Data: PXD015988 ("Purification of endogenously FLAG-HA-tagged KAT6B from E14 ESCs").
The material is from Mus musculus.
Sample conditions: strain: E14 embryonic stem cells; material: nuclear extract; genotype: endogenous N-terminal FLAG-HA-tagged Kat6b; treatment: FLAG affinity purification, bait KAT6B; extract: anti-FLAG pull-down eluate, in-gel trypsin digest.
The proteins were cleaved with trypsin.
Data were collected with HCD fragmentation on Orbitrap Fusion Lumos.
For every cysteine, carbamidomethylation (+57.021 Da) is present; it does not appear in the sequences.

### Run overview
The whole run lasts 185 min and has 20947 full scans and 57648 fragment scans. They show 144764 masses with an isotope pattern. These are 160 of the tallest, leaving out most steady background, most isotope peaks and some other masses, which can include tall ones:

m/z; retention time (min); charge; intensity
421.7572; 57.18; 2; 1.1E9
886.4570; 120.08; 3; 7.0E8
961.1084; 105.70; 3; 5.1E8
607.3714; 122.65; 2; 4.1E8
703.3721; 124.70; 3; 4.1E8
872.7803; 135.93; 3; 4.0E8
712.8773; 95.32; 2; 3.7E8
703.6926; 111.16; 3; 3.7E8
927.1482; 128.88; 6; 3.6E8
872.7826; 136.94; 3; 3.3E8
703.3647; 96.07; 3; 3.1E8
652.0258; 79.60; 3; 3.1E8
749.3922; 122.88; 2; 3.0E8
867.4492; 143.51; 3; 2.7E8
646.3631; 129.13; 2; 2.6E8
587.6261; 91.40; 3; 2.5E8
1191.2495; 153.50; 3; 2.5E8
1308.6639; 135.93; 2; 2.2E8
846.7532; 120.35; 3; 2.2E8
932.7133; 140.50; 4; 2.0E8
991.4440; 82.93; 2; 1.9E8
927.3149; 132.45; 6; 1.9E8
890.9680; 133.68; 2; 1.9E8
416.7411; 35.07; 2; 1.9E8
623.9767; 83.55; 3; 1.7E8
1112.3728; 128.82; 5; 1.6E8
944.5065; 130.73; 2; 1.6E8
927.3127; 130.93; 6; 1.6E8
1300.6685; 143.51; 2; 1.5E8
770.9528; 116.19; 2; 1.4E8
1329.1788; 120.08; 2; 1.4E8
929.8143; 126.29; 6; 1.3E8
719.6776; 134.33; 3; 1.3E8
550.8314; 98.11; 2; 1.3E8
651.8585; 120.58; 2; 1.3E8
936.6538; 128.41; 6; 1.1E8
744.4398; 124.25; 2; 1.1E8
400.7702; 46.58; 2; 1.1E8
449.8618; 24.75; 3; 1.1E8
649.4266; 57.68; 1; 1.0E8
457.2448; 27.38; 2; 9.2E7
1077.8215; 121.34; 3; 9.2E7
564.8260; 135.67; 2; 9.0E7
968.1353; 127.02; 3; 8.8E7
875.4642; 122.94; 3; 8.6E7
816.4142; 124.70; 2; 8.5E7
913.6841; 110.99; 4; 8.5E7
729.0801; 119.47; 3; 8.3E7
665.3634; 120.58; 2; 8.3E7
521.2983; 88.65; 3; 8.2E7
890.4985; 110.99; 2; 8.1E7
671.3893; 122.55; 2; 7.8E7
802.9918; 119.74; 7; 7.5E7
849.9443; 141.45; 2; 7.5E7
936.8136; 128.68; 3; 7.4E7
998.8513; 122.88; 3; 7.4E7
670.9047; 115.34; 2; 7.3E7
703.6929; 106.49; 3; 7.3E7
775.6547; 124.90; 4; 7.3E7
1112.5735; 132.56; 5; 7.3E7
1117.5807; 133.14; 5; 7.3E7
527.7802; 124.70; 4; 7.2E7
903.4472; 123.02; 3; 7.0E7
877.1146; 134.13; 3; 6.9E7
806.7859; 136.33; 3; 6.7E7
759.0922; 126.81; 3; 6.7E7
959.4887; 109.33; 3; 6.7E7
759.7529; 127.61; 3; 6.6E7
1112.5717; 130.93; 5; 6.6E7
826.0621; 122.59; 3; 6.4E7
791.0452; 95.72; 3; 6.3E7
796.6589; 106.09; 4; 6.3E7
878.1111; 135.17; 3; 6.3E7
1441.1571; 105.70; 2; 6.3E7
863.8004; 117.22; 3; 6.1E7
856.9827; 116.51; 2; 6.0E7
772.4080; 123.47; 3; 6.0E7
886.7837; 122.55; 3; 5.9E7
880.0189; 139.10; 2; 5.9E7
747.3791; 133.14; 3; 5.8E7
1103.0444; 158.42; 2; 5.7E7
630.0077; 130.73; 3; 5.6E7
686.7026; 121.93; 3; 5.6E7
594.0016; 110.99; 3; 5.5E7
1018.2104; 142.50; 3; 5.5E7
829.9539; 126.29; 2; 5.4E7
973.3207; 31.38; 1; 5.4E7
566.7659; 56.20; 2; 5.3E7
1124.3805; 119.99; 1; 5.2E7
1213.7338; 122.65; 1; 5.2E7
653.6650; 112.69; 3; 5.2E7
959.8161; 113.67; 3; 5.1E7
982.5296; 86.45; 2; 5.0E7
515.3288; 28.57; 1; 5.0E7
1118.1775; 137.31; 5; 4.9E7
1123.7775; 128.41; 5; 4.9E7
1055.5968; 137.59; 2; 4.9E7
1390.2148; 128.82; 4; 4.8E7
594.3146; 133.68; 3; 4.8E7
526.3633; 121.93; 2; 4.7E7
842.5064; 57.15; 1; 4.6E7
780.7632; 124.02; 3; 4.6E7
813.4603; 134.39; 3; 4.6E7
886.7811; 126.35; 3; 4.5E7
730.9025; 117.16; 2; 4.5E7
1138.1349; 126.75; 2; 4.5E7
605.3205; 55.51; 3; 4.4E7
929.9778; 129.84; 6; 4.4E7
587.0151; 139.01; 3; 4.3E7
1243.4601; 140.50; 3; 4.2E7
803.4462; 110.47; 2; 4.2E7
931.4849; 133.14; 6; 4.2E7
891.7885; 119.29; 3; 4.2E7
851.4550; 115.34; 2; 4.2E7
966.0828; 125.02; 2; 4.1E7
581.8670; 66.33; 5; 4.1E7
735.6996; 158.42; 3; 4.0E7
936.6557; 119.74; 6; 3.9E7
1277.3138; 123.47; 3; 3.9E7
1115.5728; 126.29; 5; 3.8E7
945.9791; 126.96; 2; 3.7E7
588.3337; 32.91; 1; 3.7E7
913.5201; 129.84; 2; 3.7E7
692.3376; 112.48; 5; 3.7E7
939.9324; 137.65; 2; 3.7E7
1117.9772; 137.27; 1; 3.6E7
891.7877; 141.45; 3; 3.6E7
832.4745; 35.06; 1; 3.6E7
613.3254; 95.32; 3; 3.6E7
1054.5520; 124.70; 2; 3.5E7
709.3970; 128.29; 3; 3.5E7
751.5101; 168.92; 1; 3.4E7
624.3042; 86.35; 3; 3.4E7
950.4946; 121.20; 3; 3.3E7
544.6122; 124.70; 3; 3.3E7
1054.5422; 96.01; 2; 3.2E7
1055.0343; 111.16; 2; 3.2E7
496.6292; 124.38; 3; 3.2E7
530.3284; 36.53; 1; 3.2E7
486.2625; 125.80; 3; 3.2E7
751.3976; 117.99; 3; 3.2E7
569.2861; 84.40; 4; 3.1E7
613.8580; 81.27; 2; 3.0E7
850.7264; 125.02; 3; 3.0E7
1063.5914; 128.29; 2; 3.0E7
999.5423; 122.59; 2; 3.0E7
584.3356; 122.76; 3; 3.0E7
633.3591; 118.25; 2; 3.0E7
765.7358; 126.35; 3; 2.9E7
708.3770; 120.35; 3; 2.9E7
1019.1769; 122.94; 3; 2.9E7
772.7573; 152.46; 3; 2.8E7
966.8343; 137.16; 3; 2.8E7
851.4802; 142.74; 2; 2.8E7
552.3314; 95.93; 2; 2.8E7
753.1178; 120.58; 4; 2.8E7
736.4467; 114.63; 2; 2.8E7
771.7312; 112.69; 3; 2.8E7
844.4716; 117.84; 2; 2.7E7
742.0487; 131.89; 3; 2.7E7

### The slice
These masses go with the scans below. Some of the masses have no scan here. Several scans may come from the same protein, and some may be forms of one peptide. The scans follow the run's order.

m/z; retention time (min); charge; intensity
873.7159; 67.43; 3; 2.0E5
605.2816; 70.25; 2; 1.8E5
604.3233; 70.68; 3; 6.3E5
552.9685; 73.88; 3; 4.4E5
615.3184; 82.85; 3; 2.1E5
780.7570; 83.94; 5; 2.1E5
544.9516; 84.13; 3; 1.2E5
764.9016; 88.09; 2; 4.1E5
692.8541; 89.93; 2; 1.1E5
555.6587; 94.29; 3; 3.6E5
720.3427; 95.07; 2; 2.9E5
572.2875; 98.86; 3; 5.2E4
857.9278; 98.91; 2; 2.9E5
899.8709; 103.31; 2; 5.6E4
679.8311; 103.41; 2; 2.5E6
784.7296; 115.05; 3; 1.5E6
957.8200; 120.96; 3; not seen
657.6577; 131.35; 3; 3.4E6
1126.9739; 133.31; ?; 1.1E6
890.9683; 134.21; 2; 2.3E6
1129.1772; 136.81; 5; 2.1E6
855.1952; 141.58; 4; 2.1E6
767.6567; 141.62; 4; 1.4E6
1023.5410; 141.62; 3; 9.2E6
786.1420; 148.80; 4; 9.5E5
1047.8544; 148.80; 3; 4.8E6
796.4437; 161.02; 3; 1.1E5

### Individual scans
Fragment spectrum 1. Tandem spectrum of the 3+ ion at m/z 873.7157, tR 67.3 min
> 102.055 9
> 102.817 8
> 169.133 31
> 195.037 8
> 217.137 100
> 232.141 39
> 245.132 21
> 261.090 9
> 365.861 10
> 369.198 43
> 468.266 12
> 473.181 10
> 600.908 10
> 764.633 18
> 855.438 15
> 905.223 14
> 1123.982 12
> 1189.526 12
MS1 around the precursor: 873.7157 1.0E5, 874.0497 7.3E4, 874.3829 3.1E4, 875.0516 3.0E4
Matches:
1. IMEETSGIEEEEEEENTTAVHGR	tentative, 60%
What each peak is:
232.14  y2 +GR
369.20  y3 +H
468.27  y4 +V
855.44  y8
245.13  b2 +IM
217.14  a2
261.09  internal ME
102.06  Imm-E

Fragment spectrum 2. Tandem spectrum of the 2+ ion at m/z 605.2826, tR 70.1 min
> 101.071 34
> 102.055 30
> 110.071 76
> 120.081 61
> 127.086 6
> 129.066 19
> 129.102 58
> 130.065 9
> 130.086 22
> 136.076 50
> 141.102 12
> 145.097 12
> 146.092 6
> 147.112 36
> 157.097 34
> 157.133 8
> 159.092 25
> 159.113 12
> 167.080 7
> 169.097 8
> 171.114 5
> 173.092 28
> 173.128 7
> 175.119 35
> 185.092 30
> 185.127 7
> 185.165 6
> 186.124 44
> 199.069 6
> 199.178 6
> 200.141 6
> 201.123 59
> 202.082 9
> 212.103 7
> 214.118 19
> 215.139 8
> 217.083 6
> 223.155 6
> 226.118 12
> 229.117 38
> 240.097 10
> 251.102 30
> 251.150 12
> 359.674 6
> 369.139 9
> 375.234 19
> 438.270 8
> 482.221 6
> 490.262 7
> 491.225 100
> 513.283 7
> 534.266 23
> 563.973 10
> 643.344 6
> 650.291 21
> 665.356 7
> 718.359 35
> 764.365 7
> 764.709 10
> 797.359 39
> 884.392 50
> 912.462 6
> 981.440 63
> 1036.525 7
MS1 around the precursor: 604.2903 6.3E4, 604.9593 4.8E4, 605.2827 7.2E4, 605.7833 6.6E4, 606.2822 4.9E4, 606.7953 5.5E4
Matches:
1. VEPSFCDSLR	firm, 99%
What each peak is:
175.12  y1 +R
375.23  y3 +SL
490.26  y4 +D
650.29  y5 +C
797.36  y6 +F
884.39  y7 +S
981.44  y8 +P
491.23  y8^2
229.12  b2 +VE
482.22  y8-H2O^2
201.12  a2
102.06  Imm-E
120.08  Imm-F

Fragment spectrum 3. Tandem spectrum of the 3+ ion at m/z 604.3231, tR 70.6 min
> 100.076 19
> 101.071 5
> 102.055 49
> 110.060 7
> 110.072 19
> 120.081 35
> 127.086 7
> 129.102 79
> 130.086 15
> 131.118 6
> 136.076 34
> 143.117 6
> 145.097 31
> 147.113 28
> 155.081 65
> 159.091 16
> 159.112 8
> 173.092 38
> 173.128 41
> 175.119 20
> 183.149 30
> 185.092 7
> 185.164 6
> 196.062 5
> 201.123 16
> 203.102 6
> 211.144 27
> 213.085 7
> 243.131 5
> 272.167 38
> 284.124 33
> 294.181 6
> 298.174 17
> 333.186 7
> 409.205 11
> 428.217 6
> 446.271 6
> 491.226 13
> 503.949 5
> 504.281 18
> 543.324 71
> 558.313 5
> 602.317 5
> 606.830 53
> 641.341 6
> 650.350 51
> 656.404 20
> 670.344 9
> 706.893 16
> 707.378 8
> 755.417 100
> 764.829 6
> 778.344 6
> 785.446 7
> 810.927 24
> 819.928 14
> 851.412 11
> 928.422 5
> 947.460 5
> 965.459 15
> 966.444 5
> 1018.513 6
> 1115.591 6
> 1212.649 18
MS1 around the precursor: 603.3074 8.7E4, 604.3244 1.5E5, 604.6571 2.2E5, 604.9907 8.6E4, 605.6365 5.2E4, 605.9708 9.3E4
Matches:
1. ATEPLSPSDKELPLASR	firm, 99%
What each peak is:
175.12  y1 +R
333.19  y3 +AS
446.27  y4 +L
543.32  y5 +P
272.17  y5^2
656.40  y6 +L
785.45  y7 +E
1115.59  y10 +SDK
558.31  y10^2
1212.65  y11 +P
606.83  y11^2
650.35  y12^2 +S
706.89  y13^2 +L
755.42  y14^2 +P
503.95  y14^3
819.93  y15^2 +E
173.09  b2 +AT
641.34  y12-H2O^2
810.93  y15-H2O^2
155.08  b2-H2O
284.12  b3-H2O
145.10  a2
173.13  internal LS-CO
183.15  internal PL-CO
185.09  internal SP
201.12  internal LS
211.14  internal PL
298.17  internal PLS
670.34  internal PSDKEL
102.06  Imm-E

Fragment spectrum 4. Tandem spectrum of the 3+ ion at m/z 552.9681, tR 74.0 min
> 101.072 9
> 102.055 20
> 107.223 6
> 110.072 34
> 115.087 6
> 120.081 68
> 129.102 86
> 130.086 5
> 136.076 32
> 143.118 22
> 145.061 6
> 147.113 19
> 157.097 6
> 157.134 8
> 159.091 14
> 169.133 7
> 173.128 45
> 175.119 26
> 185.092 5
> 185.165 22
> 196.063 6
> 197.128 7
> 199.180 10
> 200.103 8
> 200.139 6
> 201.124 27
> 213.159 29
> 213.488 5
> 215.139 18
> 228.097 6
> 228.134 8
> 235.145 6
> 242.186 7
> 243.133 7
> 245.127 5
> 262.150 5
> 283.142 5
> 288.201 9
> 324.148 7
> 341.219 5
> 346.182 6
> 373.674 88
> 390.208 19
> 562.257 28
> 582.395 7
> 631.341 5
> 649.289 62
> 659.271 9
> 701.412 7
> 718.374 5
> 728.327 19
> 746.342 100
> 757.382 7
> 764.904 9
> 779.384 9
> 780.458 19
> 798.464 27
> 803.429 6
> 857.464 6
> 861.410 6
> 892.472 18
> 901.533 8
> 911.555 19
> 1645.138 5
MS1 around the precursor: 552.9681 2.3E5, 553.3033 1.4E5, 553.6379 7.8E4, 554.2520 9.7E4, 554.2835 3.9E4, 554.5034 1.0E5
Matches:
1. KLLNLESLPSGDQSR	firm, 99%
What each peak is:
175.12  y1 +R
262.15  y2 +S
390.21  y3 +Q
562.26  y5 +GD
649.29  y6 +S
746.34  y7 +P
373.67  y7^2
764.90  y14^2
242.19  b2 +KL
582.40  b5 +LNL
798.46  b7 +ES
911.56  b8 +L
245.13  y2-NH3
728.33  y7-H2O
169.13  b3-H2O^2
780.46  b7-H2O
341.22  internal LLN
101.07  Imm-Q
102.06  Imm-E

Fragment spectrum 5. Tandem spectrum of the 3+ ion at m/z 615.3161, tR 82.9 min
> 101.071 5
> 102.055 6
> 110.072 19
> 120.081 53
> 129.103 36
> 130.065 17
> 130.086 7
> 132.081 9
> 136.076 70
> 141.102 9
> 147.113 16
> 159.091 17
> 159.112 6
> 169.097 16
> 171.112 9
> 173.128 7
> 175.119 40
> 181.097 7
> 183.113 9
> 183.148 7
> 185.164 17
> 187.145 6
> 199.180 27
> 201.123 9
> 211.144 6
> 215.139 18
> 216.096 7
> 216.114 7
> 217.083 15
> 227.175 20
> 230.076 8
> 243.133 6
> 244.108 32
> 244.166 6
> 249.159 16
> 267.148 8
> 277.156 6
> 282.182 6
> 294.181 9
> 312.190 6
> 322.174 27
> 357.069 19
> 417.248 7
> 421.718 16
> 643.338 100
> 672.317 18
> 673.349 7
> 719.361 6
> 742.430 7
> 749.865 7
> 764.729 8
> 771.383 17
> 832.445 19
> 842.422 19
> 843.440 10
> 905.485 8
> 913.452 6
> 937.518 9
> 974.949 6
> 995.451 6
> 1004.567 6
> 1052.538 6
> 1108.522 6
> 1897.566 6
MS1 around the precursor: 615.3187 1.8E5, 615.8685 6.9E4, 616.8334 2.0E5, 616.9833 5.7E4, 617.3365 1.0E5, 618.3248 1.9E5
Matches:
1. KEGEIDVAASSIPELER selected as M+1	good, 90%
What each peak is:
175.12  y1 +R
417.25  y3 +LE
643.34  y5 +PE
322.17  y5^2
672.32  b6
771.38  b7 +V
842.42  b8 +A
421.72  b8^2
913.45  b9 +A
102.06  Imm-E

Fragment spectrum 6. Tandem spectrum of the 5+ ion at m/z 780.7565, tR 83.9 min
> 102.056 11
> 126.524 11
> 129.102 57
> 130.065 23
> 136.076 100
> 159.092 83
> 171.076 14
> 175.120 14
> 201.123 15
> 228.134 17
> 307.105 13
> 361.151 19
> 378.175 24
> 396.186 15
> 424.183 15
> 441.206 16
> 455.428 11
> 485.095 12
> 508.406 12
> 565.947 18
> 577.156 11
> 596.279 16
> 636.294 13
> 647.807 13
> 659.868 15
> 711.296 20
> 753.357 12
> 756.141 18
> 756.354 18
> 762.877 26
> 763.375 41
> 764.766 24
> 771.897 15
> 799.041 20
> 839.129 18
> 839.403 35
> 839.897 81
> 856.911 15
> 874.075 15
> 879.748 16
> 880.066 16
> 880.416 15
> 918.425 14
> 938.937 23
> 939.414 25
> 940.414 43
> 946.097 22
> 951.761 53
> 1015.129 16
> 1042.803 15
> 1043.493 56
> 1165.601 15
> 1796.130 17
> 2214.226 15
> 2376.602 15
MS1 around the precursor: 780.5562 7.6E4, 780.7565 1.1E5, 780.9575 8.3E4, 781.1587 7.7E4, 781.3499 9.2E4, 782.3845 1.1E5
Matches: no peptide assigned

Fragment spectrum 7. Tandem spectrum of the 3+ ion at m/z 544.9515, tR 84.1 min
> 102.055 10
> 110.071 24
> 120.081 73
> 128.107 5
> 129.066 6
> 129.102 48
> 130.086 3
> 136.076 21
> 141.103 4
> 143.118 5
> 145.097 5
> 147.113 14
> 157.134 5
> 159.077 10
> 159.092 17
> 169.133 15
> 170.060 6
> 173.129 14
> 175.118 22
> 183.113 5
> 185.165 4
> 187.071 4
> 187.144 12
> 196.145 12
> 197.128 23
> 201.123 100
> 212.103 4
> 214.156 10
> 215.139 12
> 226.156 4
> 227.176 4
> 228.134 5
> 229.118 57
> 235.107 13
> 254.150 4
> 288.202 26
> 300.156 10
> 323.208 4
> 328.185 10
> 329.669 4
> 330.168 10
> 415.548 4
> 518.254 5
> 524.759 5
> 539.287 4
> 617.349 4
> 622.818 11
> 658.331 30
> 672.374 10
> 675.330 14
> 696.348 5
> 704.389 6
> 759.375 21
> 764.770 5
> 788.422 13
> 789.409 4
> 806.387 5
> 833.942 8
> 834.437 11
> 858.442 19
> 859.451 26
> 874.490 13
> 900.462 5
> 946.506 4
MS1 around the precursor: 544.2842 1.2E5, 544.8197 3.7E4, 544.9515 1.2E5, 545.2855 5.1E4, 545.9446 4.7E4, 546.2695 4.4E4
Matches:
1. QIFPVLECKDDLR	firm, 99%
What each peak is:
175.12  y1 +R
288.20  y2 +L
518.25  y4 +DD
806.39  y6 +CK
524.76  y8^2 +LE
622.82  y10^2 +PV
415.55  y10^3
696.35  y11^2 +F
214.16  a2
102.06  Imm-E
120.08  Imm-F
Apparently also in the isolation window: DIVTPEAWR [z=2] - b2 229.12, b3 328.19, y5 658.33, y6 759.38, y7 858.44

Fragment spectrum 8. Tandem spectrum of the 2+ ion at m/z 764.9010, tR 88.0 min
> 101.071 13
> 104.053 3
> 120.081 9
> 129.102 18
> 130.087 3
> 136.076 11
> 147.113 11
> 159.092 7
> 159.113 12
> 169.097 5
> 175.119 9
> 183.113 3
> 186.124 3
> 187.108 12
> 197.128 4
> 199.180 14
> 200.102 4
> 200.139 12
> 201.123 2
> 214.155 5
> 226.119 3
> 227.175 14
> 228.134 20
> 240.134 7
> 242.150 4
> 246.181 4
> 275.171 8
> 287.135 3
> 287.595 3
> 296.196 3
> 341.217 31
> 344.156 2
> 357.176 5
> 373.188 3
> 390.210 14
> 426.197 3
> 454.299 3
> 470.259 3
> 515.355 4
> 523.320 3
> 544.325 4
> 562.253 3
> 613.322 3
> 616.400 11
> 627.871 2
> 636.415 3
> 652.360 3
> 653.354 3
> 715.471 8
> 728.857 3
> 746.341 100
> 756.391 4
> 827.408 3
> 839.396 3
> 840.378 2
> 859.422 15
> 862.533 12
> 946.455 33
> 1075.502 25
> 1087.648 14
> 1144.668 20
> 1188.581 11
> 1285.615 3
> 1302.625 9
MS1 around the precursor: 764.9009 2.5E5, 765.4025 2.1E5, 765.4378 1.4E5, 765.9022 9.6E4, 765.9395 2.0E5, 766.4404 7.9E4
Compared with scan 4, the neutral mass is about 128.10 Da lighter. Recurring here: that scan's y1, y3, y5 and y7. Shifted by that mass: that scan's b5 to 454.30 (b4 here).
Matches:
1. LLNLESLPSGDQSR	firm, 99%
What each peak is:
175.12  y1 +R
390.21  y3 +QS
562.25  y5 +GD
746.34  y7 +PS
859.42  y8 +L
946.46  y9 +S
1075.50  y10 +E
1188.58  y11 +L
1302.63  y12 +N
227.18  b2 +LL
341.22  b3 +N
454.30  b4 +L
652.36  b6-H2O
653.35  b6-NH3
199.18  a2
756.39  p-NH3^2
183.11  internal SL-H2O
200.14  internal LN-CO
201.12  internal SL
228.13  internal LN
357.18  internal NLE
470.26  internal LNLE
101.07  Imm-Q
Apparently also in the isolation window: VSAQGPQFVTGVIVK [z=2] - y1 147.11, b2 187.11, y2 246.18, y5 515.36, y6 616.40, y7 715.47, y8 862.53, y10 1087.65, y11 1144.67

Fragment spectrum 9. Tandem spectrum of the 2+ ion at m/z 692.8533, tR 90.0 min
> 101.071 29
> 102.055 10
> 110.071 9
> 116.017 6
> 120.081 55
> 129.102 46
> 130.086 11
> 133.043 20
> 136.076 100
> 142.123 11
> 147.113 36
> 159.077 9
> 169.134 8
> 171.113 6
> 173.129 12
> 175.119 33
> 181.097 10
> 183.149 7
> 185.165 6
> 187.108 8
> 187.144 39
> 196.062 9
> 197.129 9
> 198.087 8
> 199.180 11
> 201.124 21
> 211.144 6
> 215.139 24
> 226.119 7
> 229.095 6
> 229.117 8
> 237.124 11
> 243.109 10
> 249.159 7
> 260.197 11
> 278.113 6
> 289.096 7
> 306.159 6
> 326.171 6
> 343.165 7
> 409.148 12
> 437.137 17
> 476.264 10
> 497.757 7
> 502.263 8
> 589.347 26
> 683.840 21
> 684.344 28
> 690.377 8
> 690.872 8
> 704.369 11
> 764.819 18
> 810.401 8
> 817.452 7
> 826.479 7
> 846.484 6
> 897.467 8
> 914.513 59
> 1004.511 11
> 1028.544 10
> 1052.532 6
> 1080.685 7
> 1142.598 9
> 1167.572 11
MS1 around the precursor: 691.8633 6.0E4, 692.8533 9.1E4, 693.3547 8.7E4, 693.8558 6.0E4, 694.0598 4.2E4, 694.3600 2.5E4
Matches:
1. QNNNPLDLAVMR	firm, 99%
What each peak is:
175.12  y1 +R
306.16  y2 +M
476.26  y4 +AV
589.35  y5 +L
704.37  y6 +D
817.45  y7 +L
914.51  y8 +P
1028.54  y9 +N
1142.60  y10 +N
243.11  b2 +QN
101.07  a1
683.84  p-H2O^2
684.34  p-NH3^2
326.17  internal PLD

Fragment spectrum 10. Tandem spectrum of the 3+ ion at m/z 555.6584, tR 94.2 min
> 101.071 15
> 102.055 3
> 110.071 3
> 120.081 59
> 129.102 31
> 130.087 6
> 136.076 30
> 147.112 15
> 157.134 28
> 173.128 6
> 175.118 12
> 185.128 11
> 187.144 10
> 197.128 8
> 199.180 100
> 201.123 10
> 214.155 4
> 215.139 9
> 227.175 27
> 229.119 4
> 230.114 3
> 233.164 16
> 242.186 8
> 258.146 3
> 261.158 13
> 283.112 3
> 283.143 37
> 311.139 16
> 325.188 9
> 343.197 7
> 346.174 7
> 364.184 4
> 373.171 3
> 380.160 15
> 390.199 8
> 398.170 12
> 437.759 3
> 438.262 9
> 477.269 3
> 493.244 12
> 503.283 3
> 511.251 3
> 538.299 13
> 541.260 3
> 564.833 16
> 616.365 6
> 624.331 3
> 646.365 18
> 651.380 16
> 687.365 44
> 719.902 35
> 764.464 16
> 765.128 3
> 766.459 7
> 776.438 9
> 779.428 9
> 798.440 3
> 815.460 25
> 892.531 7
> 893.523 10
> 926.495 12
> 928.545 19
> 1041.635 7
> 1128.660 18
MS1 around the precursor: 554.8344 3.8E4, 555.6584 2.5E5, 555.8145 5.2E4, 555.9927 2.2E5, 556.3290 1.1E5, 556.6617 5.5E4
Matches:
1. IIFYSLIKPSINEK	firm, 99%
What each peak is:
147.11  y1 +K
390.20  y3 +NE
503.28  y4 +I
687.37  y6 +PS
815.46  y7 +K
928.55  y8 +I
1041.64  y9 +L
1128.66  y10 +S
564.83  y10^2
646.37  y11^2 +Y
719.90  y12^2 +F
776.44  y13^2 +I
227.18  b2 +II
624.33  b5 +FYS
129.10  y1-H2O
130.09  y1-NH3
258.15  y2-H2O
373.17  y3-NH3
798.44  y7-NH3
199.18  a2
173.13  internal SL-CO
201.12  internal SL
233.16  internal IF-CO
242.19  internal IK
261.16  internal IF
283.14  internal FY-CO
311.14  internal FY
346.17  internal YSL-H2O
364.18  internal YSL
380.16  internal FYS-H2O
398.17  internal FYS
477.27  internal YSLI
511.25  internal IFYS
541.26  internal PSINE
102.06  Imm-E
120.08  Imm-F
136.08  Imm-Y

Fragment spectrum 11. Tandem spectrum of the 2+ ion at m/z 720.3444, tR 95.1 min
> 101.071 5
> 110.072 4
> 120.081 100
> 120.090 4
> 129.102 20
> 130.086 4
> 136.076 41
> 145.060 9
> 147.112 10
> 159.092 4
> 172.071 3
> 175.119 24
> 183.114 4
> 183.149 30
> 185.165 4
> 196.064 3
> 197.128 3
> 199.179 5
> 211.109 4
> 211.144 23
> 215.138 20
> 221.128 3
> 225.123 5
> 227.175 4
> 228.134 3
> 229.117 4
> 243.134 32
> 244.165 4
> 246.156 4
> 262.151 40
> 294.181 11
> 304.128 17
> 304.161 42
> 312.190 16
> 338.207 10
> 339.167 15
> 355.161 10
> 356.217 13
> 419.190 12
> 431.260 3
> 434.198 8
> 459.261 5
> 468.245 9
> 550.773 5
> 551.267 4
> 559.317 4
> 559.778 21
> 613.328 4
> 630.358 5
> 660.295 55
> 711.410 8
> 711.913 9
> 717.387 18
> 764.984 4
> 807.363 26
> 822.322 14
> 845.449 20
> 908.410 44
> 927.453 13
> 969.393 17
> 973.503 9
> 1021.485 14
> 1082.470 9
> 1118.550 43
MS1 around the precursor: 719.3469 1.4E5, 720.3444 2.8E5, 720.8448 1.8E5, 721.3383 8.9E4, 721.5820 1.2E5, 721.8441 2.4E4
Matches:
1. SSFPLTFPEGDSR	firm, 99%
What each peak is:
175.12  y1 +R
262.15  y2 +S
434.20  y4 +GD
660.30  y6 +PE
807.36  y7 +F
908.41  y8 +T
1021.49  y9 +L
1118.55  y10 +P
559.78  y10^2
419.19  b4
550.77  y10-H2O^2
551.27  y10-NH3^2
304.13  b3-H2O
183.15  internal PL-CO
197.13  internal LT-H2O
211.14  internal PL
215.14  internal LT
294.18  internal PLT-H2O
312.19  internal PLT
459.26  internal FPLT
120.08  Imm-F

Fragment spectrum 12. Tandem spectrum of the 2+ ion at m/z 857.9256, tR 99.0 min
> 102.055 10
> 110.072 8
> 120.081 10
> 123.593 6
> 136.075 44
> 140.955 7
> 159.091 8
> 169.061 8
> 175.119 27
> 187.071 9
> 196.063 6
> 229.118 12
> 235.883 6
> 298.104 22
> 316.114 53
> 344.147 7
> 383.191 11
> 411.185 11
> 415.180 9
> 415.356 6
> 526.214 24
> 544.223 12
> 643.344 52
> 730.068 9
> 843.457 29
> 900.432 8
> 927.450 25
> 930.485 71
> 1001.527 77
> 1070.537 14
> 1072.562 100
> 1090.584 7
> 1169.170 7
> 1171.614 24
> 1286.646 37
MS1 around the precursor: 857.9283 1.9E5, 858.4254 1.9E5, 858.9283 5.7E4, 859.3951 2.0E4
Matches:
1. EGEIDVAASSIPELER	firm, 99%
What each peak is:
175.12  y1 +R
643.34  y5
843.46  y7 +SI
930.49  y8 +S
1001.53  y9 +A
1072.56  y10 +A
1286.65  y12 +DV
187.07  b2 +EG
316.11  b3 +E
544.22  b5 +ID
169.06  b2-H2O
298.10  b3-H2O
411.19  b4-H2O
526.21  b5-H2O
102.06  a1
229.12  internal ID
415.18  internal GEID

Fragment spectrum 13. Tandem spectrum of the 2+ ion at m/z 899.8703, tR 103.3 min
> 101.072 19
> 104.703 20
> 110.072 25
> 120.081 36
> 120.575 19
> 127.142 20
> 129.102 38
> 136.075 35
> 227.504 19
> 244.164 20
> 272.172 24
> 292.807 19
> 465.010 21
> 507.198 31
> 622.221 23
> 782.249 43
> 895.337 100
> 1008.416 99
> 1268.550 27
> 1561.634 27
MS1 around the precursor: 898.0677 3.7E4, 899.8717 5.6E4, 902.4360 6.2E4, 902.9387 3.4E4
Matches:
1. GDNDEFLLLCDGCDR	good, 90%
What each peak is:
507.20  y4
622.22  y5 +D
782.25  y6 +C
895.34  y7 +L
1008.42  y8 +L
120.08  Imm-F

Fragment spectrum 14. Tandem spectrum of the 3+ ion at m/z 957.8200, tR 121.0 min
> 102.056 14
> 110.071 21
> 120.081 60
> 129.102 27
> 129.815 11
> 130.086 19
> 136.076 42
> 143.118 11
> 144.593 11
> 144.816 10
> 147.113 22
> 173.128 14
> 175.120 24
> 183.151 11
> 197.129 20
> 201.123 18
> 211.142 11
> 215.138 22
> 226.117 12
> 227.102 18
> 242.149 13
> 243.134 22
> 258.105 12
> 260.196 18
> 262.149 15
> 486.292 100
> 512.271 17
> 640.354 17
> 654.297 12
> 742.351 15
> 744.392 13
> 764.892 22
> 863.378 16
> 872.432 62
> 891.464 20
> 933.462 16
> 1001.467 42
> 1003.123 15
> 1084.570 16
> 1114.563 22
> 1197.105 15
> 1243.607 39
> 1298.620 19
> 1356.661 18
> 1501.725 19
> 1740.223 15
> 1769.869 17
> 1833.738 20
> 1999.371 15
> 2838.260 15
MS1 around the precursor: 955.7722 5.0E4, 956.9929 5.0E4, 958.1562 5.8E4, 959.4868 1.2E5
Matches:
1. ELTSVVAENGTGLVGSLELEEEQPELK selected as M+1	fair, 70%
2. ELTSVVAEN(+0.98)GTGLVGSLELEEEQPELK	speculative, 15%
Deamidation and a 13C precursor both add about 1 Da.
What each peak is (first sequence):
147.11  y1 +K
260.20  y2 +L
486.29  y4 +PE
872.43  y7 +EEQ
1114.56  y9 +LE
1243.61  y10 +E
243.13  b2 +EL
129.10  y1-H2O
130.09  y1-NH3
512.27  b5-H2O
102.06  a1
215.14  a2

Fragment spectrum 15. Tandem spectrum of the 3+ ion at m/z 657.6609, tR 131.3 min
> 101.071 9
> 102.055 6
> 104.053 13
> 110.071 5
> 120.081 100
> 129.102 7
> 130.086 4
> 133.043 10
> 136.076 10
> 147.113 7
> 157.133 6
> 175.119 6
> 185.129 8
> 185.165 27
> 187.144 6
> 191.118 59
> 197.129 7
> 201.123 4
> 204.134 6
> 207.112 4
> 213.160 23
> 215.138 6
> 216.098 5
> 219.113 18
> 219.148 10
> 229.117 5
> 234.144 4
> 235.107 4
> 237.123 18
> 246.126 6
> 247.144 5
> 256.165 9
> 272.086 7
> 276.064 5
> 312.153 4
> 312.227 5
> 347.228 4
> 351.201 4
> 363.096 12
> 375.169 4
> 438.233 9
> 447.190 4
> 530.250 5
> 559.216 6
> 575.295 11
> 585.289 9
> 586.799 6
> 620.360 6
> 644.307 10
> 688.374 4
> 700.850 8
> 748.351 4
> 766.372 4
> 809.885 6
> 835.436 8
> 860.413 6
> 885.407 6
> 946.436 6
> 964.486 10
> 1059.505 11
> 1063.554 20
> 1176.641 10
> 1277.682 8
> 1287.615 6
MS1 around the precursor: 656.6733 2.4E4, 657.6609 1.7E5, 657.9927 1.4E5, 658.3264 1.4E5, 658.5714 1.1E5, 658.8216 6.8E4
Matches:
1. AFSDCLTIVEFLHSFGK	firm, 99%
What each peak is:
147.11  y1 +K
204.13  y2 +G
351.20  y3 +F
438.23  y4 +S
575.30  y5 +H
688.37  y6 +L
835.44  y7 +F
964.49  y8 +E
1063.55  y9 +V
1176.64  y10 +I
1277.68  y11 +T
219.11  b2 +AF
129.10  y1-H2O
130.09  y1-NH3
191.12  a2
185.17  internal IV-CO
187.14  internal LT-CO
197.13  internal LT-H2O
201.12  internal VE-CO
207.11  internal FS-CO
213.16  internal IV
215.14  internal LT
229.12  internal VE
235.11  internal FS
276.06  internal DC
363.10  internal SDC
375.17  internal CLT
102.06  Imm-E
110.07  Imm-H
120.08  Imm-F
133.04  Imm-C(cam)

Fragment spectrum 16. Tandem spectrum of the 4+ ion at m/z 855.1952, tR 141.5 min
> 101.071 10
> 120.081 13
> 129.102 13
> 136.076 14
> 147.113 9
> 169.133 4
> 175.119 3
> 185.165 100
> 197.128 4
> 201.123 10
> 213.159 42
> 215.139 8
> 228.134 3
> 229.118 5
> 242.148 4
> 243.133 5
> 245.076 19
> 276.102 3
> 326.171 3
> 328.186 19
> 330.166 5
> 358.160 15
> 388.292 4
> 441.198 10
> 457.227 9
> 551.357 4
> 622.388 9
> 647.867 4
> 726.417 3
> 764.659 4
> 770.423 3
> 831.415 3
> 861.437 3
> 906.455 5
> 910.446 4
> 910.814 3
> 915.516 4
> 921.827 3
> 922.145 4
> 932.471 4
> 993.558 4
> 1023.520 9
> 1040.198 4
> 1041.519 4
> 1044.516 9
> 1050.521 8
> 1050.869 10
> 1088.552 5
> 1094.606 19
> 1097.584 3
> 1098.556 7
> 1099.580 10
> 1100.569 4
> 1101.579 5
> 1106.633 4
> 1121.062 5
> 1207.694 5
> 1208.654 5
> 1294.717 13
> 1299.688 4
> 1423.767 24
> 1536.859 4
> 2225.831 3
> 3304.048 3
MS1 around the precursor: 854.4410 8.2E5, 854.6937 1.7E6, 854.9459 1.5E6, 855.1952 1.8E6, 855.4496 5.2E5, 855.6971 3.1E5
Matches:
1. VLDEITLCRTDLEIQYETLSEELTYLKK selected as M+2	good, 90%
What each peak is:
147.11  y1 +K
388.29  y3 +LK
551.36  y4 +Y
213.16  b2 +VL
328.19  b3 +D
457.23  b4 +E
1100.57  b9
129.10  y1-H2O
185.17  a2
330.17  internal TDL
358.16  internal LDE
101.07  Imm-Q
136.08  Imm-Y
1101.58  b9+i

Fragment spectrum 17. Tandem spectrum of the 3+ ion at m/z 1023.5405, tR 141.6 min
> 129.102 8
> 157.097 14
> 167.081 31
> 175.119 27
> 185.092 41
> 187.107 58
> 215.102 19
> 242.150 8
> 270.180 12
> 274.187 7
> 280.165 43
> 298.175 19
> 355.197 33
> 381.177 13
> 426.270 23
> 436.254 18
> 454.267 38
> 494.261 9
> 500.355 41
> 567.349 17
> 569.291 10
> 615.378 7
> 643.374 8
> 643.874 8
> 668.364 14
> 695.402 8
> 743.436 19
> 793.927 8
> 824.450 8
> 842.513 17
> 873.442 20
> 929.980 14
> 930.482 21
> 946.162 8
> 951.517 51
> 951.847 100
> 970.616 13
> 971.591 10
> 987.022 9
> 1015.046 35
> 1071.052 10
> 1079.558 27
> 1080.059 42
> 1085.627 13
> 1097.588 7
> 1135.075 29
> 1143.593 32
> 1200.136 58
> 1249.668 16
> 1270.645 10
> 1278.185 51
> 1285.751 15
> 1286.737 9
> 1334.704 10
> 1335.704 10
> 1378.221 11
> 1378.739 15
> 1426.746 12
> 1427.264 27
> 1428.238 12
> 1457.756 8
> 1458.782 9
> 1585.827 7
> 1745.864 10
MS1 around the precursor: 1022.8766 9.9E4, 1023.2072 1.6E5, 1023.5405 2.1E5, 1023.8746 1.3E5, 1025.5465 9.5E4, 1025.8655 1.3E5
Matches:
1. DVPSLGVLQEGLLCQGDSLDKVQDLLVR selected as M+2	firm, 99%
What each peak is:
175.12  y1 +R
274.19  y2 +V
500.36  y4 +LL
615.38  y5 +D
743.44  y6 +Q
842.51  y7 +V
970.62  y8 +K
1085.63  y9 +D
1285.75  y11 +SL
643.37  y11^2
1585.83  y14 +QGD
1745.86  y15 +C
873.44  y15^2
929.98  y16^2 +L
1015.05  y18^2 +GL
1079.56  y19^2 +E
1143.59  y20^2 +Q
1200.14  y21^2 +L
1249.67  y22^2 +V
1278.19  y23^2 +G
1334.70  y24^2 +L
1378.22  y25^2 +S
1426.75  y26^2 +P
215.10  b2 +DV
569.29  b6
668.36  b7 +V
1071.05  y19-NH3^2
1135.08  y20-NH3^2
381.18  b4-H2O
494.26  b5-H2O
187.11  a2
129.10  internal GV-CO
157.10  internal GV
167.08  internal PS-H2O
185.09  internal PS
242.15  internal LQ
270.18  internal LGV
280.17  internal PSL-H2O
298.18  internal PSL
355.20  internal PSLG
454.27  internal PSLGV
567.35  internal PSLGVL
643.87  y11^2+i
930.48  y16^2+i
1080.06  y19^2+i

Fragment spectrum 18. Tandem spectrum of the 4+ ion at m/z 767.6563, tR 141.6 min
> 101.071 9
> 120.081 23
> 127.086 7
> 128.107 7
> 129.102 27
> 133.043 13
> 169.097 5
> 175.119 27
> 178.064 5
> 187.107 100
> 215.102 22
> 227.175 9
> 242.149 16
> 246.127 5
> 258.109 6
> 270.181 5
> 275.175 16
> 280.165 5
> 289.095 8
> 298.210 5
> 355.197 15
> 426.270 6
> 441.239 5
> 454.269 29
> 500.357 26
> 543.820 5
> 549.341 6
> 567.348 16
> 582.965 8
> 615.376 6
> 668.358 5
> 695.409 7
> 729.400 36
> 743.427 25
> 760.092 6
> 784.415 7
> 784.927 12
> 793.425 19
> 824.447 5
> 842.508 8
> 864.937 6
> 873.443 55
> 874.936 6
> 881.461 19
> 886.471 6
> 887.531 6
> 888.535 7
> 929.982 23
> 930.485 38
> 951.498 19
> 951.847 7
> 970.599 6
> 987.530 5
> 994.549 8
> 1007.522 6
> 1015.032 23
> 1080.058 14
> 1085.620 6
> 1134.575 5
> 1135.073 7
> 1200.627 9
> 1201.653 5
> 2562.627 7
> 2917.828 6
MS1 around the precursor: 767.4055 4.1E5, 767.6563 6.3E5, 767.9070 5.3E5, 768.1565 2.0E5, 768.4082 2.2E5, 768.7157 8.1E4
Matches:
1. DVPSLGVLQEGLLCQGDSLDKVQDLLVR selected as M+1	fair, 70%
2. DVPSLGVLQ(+0.98)EGLLCQGDSLDKVQDLLVR	speculative, 15%
Deamidation and a 13C precursor both add about 1 Da.
What each peak is (first sequence):
175.12  y1 +R
500.36  y4 +LLV
615.38  y5 +D
743.43  y6 +Q
842.51  y7 +V
970.60  y8 +K
1085.62  y9 +D
729.40  y13^2
793.43  y14^2 +Q
873.44  y15^2 +C
929.98  y16^2 +L
1015.03  y18^2 +GL
951.50  y26^3
215.10  b2 +DV
668.36  b7
784.42  y14-H2O^2
784.93  y14-NH3^2
864.94  y15-NH3^2
1134.58  y20-H2O^2
1135.07  y20-NH3^2
187.11  a2
227.18  internal LL
242.15  internal LQ
258.11  internal QE
270.18  internal LGV
289.10  internal CQ
355.20  internal PSLG
567.35  internal PSLGVL
101.07  Imm-Q
133.04  Imm-C(cam)
930.49  y16^2+i

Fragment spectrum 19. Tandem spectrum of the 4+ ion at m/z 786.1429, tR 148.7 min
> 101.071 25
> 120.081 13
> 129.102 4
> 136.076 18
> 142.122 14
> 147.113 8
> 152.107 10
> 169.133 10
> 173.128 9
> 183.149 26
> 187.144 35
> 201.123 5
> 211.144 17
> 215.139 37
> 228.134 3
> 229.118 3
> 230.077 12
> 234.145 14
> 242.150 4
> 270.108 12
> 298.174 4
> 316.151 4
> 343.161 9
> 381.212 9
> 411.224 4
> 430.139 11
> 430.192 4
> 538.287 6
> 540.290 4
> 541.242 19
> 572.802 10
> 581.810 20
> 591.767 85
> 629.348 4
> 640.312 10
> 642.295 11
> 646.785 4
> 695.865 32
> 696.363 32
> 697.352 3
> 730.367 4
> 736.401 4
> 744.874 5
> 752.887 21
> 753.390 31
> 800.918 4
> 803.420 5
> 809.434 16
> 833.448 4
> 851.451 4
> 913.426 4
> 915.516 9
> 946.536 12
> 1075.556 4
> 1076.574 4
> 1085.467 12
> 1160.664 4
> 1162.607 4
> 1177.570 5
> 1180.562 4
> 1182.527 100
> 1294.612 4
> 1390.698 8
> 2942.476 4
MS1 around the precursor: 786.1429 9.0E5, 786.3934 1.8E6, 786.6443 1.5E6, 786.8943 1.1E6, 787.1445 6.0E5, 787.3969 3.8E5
Matches:
1. LTPISVLDHALESLDNLQPGDCIVCFSK	good, 90%
What each peak is:
147.11  y1 +K
234.15  y2 +S
381.21  y3 +F
541.24  y4 +C
640.31  y5 +V
753.39  y6 +I
913.43  y7 +C
1085.47  y9 +GD
1182.53  y10 +P
591.77  y10^2
215.14  b2 +LT
1160.66  b11
129.10  y1-H2O
646.79  y11-H2O^2
187.14  a2
173.13  internal IS-CO
183.15  internal PI-CO
201.12  internal IS
211.14  internal PI
228.13  internal NL
229.12  internal LD
230.08  internal DN
242.15  internal LQ
270.11  internal PGD
298.17  internal PIS
316.15  internal SLD
343.16  internal LDN
430.14  internal PGDC
430.19  internal SLDN
642.30  internal PGDCIV
101.07  Imm-Q
120.08  Imm-F

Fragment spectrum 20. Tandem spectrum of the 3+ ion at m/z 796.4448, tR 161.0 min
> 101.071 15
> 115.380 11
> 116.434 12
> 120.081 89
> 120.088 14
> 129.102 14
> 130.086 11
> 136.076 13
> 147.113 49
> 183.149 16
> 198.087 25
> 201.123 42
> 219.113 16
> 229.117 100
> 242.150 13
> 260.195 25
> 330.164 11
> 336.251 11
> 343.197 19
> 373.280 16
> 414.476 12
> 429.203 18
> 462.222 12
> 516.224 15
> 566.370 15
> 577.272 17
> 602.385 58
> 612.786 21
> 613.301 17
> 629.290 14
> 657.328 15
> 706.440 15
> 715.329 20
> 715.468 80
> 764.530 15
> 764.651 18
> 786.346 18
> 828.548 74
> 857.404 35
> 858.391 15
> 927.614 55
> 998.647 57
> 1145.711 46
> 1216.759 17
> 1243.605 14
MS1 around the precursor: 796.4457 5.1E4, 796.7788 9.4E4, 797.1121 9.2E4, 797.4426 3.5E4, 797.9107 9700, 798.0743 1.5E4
Matches:
1. VETDAAQAAVQSAFAVLLTQLIK	firm, 99%
What each peak is:
147.11  y1 +K
260.20  y2 +I
373.28  y3 +L
602.39  y5 +TQ
715.47  y6 +L
828.55  y7 +L
927.61  y8 +V
998.65  y9 +A
1145.71  y10 +F
1216.76  y11 +A
229.12  b2 +VE
330.16  b3 +T
516.22  b5 +DA
715.33  b7 +AQ
786.35  b8 +A
857.40  b9 +A
129.10  y1-H2O
130.09  y1-NH3
201.12  a2
219.11  internal AF
242.15  internal QL
343.20  internal LTQ
101.07  Imm-Q
120.08  Imm-F

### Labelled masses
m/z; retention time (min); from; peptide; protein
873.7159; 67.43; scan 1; IMEETSGIEEEEEEENTTAVHGR (uncertain); Baz2a, if the peptide is right
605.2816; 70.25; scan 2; VEPSFCDSLR; a variant or close relative of Baz2a
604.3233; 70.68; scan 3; ATEPLSPSDKELPLASR; Supv3l1
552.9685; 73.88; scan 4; KLLNLESLPSGDQSR; Supv3l1
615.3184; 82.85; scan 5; KEGEIDVAASSIPELER selected as M+1; Baz2a
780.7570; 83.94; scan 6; not assigned; -
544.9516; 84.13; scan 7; QIFPVLECKDDLR; Supv3l1
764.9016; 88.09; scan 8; LLNLESLPSGDQSR; Supv3l1
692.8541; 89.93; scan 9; QNNNPLDLAVMR; Baz2a
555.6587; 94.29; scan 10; IIFYSLIKPSINEK; Supv3l1
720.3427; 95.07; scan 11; SSFPLTFPEGDSR; Baz2a
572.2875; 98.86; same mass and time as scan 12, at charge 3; EGEIDVAASSIPELER; Baz2a
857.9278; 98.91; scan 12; EGEIDVAASSIPELER; Baz2a
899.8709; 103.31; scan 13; GDNDEFLLLCDGCDR; Baz2a
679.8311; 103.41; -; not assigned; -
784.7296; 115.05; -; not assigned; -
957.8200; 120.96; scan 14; ELTSVVAENGTGLVGSLELEEEQPELK selected as M+1 (uncertain); Baz2a
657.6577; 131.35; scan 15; AFSDCLTIVEFLHSFGK; Baz2a
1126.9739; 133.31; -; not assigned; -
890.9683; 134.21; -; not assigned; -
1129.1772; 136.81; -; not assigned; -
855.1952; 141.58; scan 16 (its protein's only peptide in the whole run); VLDEITLCRTDLEIQYETLSEELTYLKK selected as M+2; Krt25 (or a close relative), a contaminant (rests on one peptide)
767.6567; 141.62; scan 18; DVPSLGVLQEGLLCQGDSLDKVQDLLVR selected as M+1 (uncertain); Baz2a
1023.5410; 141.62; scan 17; DVPSLGVLQEGLLCQGDSLDKVQDLLVR selected as M+2; Baz2a
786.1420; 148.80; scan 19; LTPISVLDHALESLDNLQPGDCIVCFSK; Supv3l1
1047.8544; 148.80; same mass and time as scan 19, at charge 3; LTPISVLDHALESLDNLQPGDCIVCFSK; Supv3l1
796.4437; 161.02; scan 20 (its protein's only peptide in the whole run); VETDAAQAAVQSAFAVLLTQLIK; Cdk13 (rests on one peptide)

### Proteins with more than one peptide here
- Scans 2, 5, 9, 11, 12, 13, 14, 15, 17 and 18: 9 peptides of Bromodomain adjacent to zinc finger domain protein 2A (Baz2a, Q91YE5) or of its close relatives. Scan 1 may belong here too.
- Scans 3, 4, 7, 8, 10 and 19: 6 peptides of ATP-dependent RNA helicase SUPV3L1, mitochondrial (Supv3l1, Q80YD1). These scans cover residues 168-180, 348-375, 438-451, 684-698 and 720-736 of its 779 residues.